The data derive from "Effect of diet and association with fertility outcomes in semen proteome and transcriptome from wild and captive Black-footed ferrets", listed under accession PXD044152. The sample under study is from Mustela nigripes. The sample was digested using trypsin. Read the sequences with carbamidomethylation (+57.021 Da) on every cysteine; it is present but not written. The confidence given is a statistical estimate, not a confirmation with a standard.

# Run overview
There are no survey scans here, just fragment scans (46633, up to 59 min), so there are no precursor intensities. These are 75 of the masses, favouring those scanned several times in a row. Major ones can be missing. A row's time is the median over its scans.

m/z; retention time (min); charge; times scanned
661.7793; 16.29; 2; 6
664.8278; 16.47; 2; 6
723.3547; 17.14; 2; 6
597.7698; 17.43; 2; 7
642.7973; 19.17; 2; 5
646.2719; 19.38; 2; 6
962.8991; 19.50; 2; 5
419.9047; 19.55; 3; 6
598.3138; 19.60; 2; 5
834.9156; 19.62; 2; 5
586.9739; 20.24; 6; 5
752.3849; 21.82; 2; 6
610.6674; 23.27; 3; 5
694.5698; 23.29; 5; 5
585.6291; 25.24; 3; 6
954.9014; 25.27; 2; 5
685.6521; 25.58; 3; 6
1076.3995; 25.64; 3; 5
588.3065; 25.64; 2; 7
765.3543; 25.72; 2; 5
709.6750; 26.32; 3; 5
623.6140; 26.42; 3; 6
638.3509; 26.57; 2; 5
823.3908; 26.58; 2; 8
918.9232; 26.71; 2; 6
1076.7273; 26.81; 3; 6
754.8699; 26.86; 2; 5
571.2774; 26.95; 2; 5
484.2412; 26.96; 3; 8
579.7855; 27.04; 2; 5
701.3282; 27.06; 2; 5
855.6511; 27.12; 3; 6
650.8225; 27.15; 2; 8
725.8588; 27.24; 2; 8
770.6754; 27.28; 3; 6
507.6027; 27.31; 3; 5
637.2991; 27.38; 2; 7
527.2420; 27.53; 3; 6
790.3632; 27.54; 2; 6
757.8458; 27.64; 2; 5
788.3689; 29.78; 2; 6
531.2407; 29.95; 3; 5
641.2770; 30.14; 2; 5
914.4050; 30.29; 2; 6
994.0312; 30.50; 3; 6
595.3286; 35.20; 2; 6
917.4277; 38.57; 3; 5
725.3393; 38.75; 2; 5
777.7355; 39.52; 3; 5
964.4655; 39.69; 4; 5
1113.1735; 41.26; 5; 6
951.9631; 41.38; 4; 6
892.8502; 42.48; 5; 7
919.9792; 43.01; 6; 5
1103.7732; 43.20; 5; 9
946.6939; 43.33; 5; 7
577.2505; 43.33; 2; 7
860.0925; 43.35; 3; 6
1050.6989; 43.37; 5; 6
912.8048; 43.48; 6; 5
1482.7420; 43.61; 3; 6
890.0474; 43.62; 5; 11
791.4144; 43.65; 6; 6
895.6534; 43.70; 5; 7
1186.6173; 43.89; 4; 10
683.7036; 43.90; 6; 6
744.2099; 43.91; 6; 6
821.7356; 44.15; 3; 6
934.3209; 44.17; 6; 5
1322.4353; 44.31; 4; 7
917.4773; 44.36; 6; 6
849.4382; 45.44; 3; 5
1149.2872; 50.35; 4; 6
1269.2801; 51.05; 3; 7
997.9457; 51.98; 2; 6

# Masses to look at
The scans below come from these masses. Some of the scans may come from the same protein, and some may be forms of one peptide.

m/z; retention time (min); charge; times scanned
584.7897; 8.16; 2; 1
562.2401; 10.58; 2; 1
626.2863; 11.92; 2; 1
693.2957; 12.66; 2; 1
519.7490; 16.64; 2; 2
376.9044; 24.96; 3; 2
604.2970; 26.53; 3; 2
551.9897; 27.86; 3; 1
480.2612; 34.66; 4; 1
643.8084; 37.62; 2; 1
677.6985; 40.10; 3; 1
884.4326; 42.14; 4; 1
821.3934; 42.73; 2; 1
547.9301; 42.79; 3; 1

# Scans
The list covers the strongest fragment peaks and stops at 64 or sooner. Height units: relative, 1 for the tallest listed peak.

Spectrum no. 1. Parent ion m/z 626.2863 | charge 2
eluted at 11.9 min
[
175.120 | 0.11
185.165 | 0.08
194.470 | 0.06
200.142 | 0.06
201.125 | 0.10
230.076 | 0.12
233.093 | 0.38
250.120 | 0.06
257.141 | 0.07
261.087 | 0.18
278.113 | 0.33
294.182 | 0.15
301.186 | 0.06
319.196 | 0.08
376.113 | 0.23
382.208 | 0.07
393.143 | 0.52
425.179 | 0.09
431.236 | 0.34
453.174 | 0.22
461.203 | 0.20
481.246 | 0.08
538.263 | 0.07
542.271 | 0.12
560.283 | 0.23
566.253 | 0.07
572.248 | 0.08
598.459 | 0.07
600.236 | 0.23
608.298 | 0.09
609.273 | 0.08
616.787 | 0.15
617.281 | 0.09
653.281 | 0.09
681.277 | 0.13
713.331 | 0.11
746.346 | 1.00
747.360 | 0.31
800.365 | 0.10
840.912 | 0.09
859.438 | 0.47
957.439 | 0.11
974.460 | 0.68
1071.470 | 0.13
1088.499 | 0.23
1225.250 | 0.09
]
Marked peaks: 294.182 y2 +FK, 431.236 y3 +H, 560.283 y4 +E, 746.346 y6 +GE, 859.438 y7 +L, 974.460 y8 +D, 1088.499 y9 +N, 278.113 b2 +YN, 393.143 b3 +D, 542.271 y4-H2O, 957.439 y8-NH3, 1071.470 y9-NH3, 261.087 b2-NH3, 376.113 b3-NH3, 250.120 a2, 617.281 parent-H2O++, 230.076 int(ND), 453.174 int(GEEH)
Candidate: YNDLGEEHFK
Confidence: near certain, 99%

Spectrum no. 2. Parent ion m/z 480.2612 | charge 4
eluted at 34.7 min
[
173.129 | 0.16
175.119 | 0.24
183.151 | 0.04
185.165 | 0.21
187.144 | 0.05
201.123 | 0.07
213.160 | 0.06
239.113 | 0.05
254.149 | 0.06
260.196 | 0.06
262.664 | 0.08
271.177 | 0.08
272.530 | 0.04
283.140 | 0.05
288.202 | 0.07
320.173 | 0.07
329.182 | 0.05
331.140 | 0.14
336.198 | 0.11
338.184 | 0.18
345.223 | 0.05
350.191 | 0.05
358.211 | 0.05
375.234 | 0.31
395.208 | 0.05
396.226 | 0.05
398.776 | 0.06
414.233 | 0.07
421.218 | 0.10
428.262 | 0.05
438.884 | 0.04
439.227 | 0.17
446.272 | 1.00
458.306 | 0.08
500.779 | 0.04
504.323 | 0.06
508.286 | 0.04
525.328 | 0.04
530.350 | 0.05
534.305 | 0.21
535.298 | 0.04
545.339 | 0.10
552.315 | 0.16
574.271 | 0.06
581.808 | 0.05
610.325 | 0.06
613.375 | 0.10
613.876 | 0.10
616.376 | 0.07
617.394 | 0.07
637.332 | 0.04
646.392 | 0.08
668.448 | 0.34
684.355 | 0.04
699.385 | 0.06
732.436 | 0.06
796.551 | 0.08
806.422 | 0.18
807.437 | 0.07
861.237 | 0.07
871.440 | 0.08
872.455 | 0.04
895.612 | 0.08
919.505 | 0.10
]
Marked peaks: 175.119 y1 +R, 288.202 y2 +L, 375.234 y3 +S, 446.272 y4 +A, 545.339 y5 +V, 646.392 y6 +T, 806.422 y7 +C, 919.505 y8 +L, 581.808 y10++ +DK, 610.325 y11++ +G, 201.123 b2 +SL, 338.184 b3 +H, 439.227 b4 +T, 552.315 b5 +L, 699.385 b6 +F, 350.191 b6++, 871.440 b8 +GD, 872.455 b16++, 271.177 y2-NH3, 358.211 y3-NH3, 428.262 y4-H2O, 395.208 y7-NH3++, 320.173 b3-H2O, 421.218 b4-H2O, 534.305 b5-H2O, 173.129 a2, 239.113 int(HT), 414.233 int(GDKL)
Candidate: SLHTLFGDKLCTVASLR
Confidence: near certain, 99%
Probably mixed in: LVSGWVKPIIIGR, 3+, precursor 479.97. Ions: 213.160 b2, 345.223 y3, 458.306 y4, 668.448 y6, 895.612 y8

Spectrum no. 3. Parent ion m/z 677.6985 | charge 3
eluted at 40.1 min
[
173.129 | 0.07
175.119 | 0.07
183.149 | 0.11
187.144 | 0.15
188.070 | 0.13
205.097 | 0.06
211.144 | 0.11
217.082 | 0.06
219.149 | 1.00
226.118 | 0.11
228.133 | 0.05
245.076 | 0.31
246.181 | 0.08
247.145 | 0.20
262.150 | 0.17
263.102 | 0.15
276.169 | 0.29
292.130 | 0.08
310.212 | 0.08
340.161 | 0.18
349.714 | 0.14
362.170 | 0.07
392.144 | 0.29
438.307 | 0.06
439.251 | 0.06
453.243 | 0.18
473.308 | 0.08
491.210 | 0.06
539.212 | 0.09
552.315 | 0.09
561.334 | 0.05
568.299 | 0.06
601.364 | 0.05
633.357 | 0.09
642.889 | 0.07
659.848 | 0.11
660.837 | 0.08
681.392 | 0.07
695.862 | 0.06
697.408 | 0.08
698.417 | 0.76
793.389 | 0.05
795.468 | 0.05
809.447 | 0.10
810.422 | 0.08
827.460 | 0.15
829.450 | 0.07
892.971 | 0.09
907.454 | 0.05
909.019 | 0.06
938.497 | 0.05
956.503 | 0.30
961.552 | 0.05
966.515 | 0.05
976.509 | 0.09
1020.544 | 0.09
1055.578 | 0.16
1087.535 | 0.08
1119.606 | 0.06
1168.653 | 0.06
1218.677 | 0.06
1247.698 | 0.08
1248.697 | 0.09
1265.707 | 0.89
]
Marked peaks: 246.181 y2 +VK, 473.308 y4 +NL, 601.364 y5 +Q, 698.417 y6 +P, 349.714 y6++, 827.460 y7 +E, 956.503 y8 +E, 1055.578 y9 +V, 1168.653 y10 +L, 1265.707 y11 +P, 633.357 y11++, 697.408 y12++ +K, 892.971 y15++ +DEF, 966.515 y16++ +F, 247.145 b2 +VF, 362.170 b3 +D, 491.210 b4 +E, 976.509 b8, 681.392 y6-NH3, 809.447 y7-H2O, 938.497 y8-H2O, 1247.698 y11-H2O, 1248.697 y11-NH3, 219.149 a2, 183.149 int(PL-CO), 211.144 int(PL), 217.082 int(DE-CO), 226.118 int(PQ), 228.133 int(NL), 245.076 int(DE), 263.102 int(FD), 276.169 int(FK), 310.212 int(PLV), 340.161 int(PQN), 392.144 int(FDE), 438.307 int(KPLV), 439.251 int(PLVE), 453.243 int(PQNL), 539.212 int(FDEF), 552.315 int(PQNLV), 568.299 int(PLVEE)
Candidate: VFDEFKPLVEEPQNLVK
Confidence: near certain, 99%

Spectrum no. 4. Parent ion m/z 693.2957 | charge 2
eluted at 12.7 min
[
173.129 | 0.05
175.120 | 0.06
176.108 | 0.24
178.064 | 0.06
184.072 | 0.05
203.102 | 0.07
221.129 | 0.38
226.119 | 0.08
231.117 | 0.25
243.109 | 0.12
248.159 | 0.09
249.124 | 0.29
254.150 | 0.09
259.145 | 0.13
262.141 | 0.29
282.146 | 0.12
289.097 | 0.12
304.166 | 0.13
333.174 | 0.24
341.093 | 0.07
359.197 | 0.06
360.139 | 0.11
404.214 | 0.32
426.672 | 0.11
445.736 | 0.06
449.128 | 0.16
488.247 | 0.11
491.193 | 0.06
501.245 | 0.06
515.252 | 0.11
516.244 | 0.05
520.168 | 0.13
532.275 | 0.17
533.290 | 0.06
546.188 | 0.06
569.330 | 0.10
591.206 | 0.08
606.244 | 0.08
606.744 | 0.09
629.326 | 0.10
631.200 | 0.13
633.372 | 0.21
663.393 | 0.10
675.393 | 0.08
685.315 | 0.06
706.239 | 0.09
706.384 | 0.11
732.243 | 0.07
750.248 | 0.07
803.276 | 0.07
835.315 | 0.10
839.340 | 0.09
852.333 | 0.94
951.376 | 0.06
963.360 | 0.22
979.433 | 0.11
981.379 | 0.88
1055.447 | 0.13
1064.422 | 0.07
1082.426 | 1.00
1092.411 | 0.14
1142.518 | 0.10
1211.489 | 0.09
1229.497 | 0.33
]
Marked peaks: 262.141 y2 +DK, 333.174 y3 +A, 404.214 y4 +A, 532.275 y5 +Q, 852.333 y7 +CC, 426.672 y7++, 981.379 y8 +E, 491.193 y8++, 1082.426 y9 +T, 1229.497 y10 +F, 304.166 b3 +GVF, 515.252 y5-NH3, 835.315 y7-NH3, 963.360 y8-H2O, 1064.422 y9-H2O, 1211.489 y10-H2O, 606.244 y10-H2O++, 606.744 y10-NH3++, 516.244 b5-H2O, 221.129 int(FT-CO), 249.124 int(FT), 289.097 int(CQ), 449.128 int(CCQ), 520.168 int(CCQA)
Candidate: GVFTECCQAADK
Confidence: near certain, 99%

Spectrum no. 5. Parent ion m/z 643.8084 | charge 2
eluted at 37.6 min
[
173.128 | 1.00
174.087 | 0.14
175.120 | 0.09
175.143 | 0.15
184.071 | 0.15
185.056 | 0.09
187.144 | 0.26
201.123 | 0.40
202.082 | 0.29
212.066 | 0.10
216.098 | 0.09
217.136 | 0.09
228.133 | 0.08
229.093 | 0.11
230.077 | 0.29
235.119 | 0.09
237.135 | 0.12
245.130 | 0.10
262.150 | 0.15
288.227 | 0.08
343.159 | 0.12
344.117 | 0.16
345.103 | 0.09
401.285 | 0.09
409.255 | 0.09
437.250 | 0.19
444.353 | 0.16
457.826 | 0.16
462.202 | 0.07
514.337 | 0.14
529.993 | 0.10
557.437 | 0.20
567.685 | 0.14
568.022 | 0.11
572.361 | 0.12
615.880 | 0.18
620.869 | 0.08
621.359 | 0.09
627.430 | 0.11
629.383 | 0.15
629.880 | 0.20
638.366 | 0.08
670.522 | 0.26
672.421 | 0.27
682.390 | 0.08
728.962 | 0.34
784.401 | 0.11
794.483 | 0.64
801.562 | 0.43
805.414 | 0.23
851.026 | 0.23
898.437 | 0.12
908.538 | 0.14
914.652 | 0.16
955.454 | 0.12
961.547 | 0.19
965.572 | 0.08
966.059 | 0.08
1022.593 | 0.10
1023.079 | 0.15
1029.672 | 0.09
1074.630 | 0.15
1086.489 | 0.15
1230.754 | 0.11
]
Marked peaks: 898.437 y8, 955.454 y9 +G, 1086.489 y10 +M, 201.123 b2 +TV, 173.128 a2
Candidate: TVMGDFGAFVDK
Confidence: very likely, 90%

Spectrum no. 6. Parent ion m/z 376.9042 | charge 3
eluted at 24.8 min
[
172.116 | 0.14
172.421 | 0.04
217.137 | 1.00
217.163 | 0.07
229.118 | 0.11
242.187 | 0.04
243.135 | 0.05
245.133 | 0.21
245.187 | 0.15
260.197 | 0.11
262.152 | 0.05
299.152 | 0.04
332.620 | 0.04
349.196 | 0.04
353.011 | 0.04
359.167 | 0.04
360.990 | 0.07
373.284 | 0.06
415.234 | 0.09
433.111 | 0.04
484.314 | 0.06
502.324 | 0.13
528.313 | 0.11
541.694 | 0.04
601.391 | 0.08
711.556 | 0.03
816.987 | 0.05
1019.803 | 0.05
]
Marked peaks: 260.197 y2 +LK, 373.284 y3 +L, 502.324 y4 +E, 601.391 y5 +V, 415.234 b4, 528.313 b5 +L, 242.187 y2-H2O, 484.314 y4-H2O
Candidate: KQSALVELLK
Confidence: near certain, 99%

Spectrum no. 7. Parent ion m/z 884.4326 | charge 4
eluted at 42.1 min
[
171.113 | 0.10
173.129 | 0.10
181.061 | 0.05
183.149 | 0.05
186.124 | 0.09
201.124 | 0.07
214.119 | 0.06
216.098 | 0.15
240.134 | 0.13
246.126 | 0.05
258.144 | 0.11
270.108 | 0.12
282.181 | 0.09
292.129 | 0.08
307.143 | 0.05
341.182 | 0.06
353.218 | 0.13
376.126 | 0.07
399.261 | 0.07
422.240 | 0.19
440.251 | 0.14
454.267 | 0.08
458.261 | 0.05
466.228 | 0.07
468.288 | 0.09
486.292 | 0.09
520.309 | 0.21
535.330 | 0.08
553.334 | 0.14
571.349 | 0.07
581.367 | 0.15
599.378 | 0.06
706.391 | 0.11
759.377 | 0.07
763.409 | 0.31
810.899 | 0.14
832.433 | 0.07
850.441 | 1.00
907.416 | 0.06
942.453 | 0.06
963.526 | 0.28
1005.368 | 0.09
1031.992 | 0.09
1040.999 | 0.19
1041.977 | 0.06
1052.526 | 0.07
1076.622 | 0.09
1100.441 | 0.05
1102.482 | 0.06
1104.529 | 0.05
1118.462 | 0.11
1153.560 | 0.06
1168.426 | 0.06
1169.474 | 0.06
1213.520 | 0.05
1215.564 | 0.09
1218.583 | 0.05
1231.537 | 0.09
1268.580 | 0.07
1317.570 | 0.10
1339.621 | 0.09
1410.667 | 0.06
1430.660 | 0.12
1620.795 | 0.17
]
Marked peaks: 307.143 y2 +CK, 907.416 y7, 1153.560 y9 +FV, 1268.580 y10 +D, 1339.621 y11 +A, 1410.667 y12 +A, 1620.795 y14 +PL, 810.899 y14++, 1052.526 y19++, 216.098 b2 +SQ, 376.126 b3 +C, 1317.570 b11, 1430.660 b12 +L
Candidate: SQCLAEVERDELPGDLTPLAADFVEDKEVCK as its M+1 isotope
Confidence: very likely, 90%

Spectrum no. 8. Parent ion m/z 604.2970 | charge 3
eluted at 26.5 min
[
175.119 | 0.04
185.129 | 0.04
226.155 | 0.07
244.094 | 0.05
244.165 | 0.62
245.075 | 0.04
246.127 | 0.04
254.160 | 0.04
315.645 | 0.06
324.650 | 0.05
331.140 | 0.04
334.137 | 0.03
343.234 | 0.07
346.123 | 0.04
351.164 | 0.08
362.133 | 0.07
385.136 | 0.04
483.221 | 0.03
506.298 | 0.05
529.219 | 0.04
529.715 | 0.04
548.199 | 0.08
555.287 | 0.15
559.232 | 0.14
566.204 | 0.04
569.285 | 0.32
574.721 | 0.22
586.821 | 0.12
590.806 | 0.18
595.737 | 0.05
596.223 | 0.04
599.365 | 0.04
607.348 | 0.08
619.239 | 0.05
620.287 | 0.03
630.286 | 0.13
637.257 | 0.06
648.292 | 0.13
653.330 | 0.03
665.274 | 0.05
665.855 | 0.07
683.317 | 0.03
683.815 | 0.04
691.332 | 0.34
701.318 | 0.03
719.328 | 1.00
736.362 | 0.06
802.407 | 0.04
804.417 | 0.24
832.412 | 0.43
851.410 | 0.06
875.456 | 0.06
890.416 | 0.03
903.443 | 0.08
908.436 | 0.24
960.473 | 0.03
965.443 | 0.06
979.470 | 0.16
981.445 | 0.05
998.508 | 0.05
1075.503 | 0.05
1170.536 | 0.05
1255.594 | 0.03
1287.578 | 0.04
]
Marked peaks: 244.165 y2 +PK, 343.234 y3 +V, 506.298 y4 +Y, 607.348 y5 +T, 851.410 y7 +DE, 908.436 y8 +G, 979.470 y9 +A, 254.160 b2 +RP, 648.292 b5 +CFS, 324.650 b5++, 719.328 b6 +A, 832.412 b7 +L, 903.443 b8 +A, 960.473 b9 +G, 1075.503 b10 +D, 226.155 y2-H2O, 890.416 y8-H2O, 630.286 b5-H2O, 315.645 b5-H2O++, 701.318 b6-H2O, 351.164 b6-H2O++, 1287.578 b12-H2O, 691.332 a6, 804.417 a7, 875.456 a8, 185.129 int(AL), 244.094 int(AGD), 245.075 int(DE), 346.123 int(DET)
Candidate: RPCFSALAGDETYVPK
Confidence: near certain, 99%

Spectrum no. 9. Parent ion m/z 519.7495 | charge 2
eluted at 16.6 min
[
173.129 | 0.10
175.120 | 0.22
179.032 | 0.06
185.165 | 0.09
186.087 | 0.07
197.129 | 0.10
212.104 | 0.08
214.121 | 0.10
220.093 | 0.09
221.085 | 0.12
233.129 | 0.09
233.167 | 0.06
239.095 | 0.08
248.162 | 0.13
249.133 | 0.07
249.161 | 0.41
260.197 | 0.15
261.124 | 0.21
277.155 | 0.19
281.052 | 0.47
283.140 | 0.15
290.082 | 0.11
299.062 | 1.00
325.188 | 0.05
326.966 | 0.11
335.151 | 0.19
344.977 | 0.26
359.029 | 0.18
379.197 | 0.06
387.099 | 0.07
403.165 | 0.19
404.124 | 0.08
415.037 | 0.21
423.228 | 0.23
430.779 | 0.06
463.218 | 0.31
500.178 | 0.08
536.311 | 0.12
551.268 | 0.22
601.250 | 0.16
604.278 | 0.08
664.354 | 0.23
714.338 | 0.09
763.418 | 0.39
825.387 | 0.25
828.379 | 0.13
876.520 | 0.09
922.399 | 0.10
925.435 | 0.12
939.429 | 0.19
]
Marked peaks: 423.228 y3 +FEK, 536.311 y4 +L, 825.387 y6 +CE, 939.429 y7 +N, 214.121 b2 +VN, 922.399 y7-NH3
Candidate: VNCELFEK
Confidence: likely, 70%

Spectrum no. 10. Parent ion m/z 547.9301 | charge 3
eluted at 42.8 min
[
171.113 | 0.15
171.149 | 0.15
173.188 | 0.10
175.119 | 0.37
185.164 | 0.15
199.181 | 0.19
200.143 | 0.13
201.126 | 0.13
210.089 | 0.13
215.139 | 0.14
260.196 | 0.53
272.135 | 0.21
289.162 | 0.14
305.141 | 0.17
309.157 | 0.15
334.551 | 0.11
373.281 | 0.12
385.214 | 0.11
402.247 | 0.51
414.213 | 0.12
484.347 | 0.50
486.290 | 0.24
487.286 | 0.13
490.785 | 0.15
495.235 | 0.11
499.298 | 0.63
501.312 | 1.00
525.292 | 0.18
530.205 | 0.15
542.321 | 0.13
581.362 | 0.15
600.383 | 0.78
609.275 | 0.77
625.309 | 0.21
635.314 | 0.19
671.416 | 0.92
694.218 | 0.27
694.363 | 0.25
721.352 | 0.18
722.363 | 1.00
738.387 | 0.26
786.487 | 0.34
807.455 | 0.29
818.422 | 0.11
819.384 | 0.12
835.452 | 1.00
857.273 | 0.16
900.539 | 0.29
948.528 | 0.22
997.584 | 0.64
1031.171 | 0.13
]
Marked peaks: 175.119 y1 +R, 289.162 y2 +N, 402.247 y3 +L, 501.312 y4 +V, 600.383 y5 +V, 671.416 y6 +A, 694.218 b6, 857.273 b7 +Y, 272.135 y2-NH3, 385.214 y3-NH3
Candidate: MSCAEDYLAVVLNR as its M+1 isotope
Confidence: near certain, 99%

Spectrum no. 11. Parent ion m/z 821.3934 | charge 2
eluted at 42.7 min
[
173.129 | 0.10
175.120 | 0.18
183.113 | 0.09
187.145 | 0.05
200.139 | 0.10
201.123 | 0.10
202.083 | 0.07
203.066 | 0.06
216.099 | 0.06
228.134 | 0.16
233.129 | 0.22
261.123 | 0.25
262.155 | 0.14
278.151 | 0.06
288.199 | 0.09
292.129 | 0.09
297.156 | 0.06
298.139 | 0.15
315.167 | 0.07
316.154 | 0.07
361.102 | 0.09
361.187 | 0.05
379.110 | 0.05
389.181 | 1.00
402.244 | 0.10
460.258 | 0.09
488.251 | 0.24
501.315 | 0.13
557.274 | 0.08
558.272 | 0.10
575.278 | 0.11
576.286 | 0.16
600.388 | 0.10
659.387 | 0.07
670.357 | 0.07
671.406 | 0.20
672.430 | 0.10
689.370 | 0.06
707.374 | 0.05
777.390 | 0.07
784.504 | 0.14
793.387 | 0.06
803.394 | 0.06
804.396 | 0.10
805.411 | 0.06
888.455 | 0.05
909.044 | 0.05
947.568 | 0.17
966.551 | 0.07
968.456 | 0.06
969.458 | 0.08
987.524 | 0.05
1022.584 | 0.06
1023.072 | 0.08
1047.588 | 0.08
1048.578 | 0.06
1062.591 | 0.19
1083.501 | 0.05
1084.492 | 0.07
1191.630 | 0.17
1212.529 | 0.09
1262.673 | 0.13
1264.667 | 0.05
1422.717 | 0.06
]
Marked peaks: 175.120 y1 +R, 402.244 y3 +LN, 501.315 y4 +V, 600.388 y5 +V, 784.504 y7 +LA, 947.568 y8 +Y, 1062.591 y9 +D, 1191.630 y10 +E, 1262.673 y11 +A, 1422.717 y12 +C, 379.110 b3 +MSC, 361.102 b3-H2O
Candidate: MSCAEDYLAVVLNR as its M+1 isotope
Confidence: near certain, 99%

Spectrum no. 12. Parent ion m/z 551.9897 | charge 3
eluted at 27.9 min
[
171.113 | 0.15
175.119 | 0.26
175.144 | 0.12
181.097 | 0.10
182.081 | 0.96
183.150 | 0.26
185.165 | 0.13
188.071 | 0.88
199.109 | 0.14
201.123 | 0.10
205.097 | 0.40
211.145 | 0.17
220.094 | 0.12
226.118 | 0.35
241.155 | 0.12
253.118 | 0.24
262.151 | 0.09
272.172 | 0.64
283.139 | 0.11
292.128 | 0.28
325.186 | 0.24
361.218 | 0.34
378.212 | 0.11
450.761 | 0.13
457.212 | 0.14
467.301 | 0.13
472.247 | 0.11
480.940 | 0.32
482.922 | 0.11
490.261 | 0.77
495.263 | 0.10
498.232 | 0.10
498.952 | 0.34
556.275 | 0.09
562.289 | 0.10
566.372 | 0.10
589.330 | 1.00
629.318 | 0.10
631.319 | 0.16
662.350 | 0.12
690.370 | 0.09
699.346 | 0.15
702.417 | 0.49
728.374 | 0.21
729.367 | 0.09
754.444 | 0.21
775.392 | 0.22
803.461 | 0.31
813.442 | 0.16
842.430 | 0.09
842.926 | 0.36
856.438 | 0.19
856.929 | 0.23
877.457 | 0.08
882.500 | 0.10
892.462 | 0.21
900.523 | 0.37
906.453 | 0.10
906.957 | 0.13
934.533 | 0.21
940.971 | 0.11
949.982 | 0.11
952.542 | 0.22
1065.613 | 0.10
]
Marked peaks: 175.119 y1 +R, 262.151 y2 +S, 361.218 y3 +V, 490.261 y4 +E, 589.330 y5 +V, 702.417 y6 +L, 803.461 y7 +T, 900.523 y8 +P, 450.761 y8++, 467.301 b4, 566.372 b5 +V, 754.444 b7 +ST, 952.542 b9 +PT, 472.247 y4-H2O, 882.500 y8-H2O, 934.533 b9-H2O, 325.186 int(PQV)
Candidate: KLPQVSTPTLVEVSR
Confidence: near certain, 99%

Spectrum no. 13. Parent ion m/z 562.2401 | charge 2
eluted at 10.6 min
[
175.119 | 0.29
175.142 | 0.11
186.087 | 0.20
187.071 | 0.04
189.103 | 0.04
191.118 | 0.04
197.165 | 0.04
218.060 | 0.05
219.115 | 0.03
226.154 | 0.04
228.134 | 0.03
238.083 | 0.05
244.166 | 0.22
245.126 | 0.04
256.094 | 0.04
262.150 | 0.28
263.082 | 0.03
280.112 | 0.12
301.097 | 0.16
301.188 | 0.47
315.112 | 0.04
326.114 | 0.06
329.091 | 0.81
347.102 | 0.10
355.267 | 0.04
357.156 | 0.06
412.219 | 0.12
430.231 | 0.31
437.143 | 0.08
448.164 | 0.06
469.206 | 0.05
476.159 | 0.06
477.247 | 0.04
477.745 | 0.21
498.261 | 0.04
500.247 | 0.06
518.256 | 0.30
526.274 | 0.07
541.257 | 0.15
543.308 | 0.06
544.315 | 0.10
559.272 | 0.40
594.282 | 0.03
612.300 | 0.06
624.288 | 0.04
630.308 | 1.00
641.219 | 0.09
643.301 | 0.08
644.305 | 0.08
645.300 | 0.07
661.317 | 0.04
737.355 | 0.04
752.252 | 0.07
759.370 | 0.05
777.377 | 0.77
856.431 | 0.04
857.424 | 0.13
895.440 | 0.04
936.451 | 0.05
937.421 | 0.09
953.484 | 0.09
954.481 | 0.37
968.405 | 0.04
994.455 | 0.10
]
Marked peaks: 244.166 y2 +PK, 301.188 y3 +G, 430.231 y4 +E, 559.272 y5 +E, 630.308 y6 +A, 777.377 y7 +F, 469.206 y8++ +C, 187.071 b2 +EG, 347.102 b3 +C, 226.154 y2-H2O, 412.219 y4-H2O, 541.257 y5-H2O, 612.300 y6-H2O, 759.370 y7-H2O, 329.091 b3-H2O, 476.159 b4-H2O, 191.118 int(FA-CO), 218.060 int(GC), 219.115 int(FA)
Candidate: EGCFAEEGPK
Confidence: near certain, 99%

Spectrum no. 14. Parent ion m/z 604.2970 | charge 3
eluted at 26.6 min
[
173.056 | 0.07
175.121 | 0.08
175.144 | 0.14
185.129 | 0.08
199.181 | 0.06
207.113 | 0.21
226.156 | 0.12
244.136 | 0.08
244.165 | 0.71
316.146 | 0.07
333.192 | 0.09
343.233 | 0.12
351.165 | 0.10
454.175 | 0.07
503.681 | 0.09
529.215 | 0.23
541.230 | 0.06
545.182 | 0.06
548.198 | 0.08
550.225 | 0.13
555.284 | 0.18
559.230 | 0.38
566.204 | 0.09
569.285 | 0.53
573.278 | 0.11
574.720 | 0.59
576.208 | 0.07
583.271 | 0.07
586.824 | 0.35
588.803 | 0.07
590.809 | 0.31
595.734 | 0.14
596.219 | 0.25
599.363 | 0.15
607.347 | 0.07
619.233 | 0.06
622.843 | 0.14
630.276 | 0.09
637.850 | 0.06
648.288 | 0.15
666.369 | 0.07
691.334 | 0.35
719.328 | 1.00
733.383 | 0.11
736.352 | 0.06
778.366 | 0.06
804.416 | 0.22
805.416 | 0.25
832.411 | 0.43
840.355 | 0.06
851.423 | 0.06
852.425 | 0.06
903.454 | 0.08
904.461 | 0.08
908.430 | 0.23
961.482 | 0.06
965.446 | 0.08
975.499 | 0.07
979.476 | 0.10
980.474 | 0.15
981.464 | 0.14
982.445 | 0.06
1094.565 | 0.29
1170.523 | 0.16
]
The same precursor as scan 8 and at about the same time. Shared peaks include that scan's b7, b8, y2, y3, y5, y7, y8 and y9.
Marked peaks: 244.165 y2 +PK, 343.233 y3 +V, 607.347 y5 +TY, 851.423 y7 +DE, 908.430 y8 +G, 979.476 y9 +A, 648.288 b5, 719.328 b6 +A, 832.411 b7 +L, 903.454 b8 +A, 226.156 y2-H2O, 630.276 b5-H2O, 351.165 b6-H2O++, 691.334 a6, 804.416 a7, 852.425 y7 isotope, 904.461 b8 isotope
Candidate: RPCFSALAGDETYVPK
Confidence: near certain, 99%

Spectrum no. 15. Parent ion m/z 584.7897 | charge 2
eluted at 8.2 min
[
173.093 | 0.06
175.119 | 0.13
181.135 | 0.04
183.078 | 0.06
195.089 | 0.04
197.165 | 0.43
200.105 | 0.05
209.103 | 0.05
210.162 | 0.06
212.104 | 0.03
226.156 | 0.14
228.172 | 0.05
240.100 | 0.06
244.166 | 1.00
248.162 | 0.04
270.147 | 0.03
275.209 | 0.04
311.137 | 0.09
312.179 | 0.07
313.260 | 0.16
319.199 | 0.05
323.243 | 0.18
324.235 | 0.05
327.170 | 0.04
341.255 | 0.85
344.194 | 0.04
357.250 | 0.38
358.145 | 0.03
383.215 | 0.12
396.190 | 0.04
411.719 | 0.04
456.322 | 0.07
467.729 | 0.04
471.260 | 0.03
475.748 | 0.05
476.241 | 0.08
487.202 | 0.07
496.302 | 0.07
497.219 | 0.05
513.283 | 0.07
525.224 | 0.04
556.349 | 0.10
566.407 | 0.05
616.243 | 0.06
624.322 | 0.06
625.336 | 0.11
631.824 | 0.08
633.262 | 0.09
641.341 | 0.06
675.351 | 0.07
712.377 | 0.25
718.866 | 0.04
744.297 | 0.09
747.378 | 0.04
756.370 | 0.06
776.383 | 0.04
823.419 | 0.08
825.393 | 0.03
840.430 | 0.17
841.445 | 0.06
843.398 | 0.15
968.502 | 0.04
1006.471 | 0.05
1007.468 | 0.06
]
Marked peaks: 175.119 y1 +R, 312.179 y2 +H, 383.215 y3 +A, 496.302 y4 +I, 625.336 y5 +E, 712.377 y6 +S, 840.430 y7 +Q, 968.502 y8 +Q, 823.419 y7-NH3, 411.719 y7-H2O++, 475.748 y8-H2O++, 476.241 y8-NH3++, 183.078 b2-H2O, 311.137 b3-H2O, 173.093 a2
Candidate: EAQQSEIAHR
Confidence: near certain, 99%

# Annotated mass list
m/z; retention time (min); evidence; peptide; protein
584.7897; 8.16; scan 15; EAQQSEIAHR; ALB
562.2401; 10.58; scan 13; EGCFAEEGPK; ALB
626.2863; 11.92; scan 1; YNDLGEEHFK; ALB
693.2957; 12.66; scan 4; GVFTECCQAADK; ALB
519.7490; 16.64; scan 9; VNCELFEK (uncertain); ALB, if the peptide is right
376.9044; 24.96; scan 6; KQSALVELLK; ALB
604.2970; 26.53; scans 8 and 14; RPCFSALAGDETYVPK; ALB
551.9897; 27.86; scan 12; KLPQVSTPTLVEVSR; ALB
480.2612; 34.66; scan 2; SLHTLFGDKLCTVASLR; ALB
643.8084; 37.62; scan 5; TVMGDFGAFVDK; ALB
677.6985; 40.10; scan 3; VFDEFKPLVEEPQNLVK; ALB
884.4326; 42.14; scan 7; SQCLAEVERDELPGDLTPLAADFVEDKEVCK as its M+1 isotope; ALB
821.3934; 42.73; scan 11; MSCAEDYLAVVLNR as its M+1 isotope; ALB
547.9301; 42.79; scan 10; MSCAEDYLAVVLNR as its M+1 isotope; ALB

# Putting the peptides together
- Scans 1, 2, 3, 4, 5, 6, 7, 8, 10, 11, 12, 13, 14 and 15: 12 peptides of Albumin (ALB, M3YD14, Mustela putorius). These scans cover residues 25-44, 89-105, 187-198, 311-341, 397-413, 438-452, 470-483, 509-524, 549-558, 570-581 and 589-598 of its 608 residues. Scan 9 may belong here too.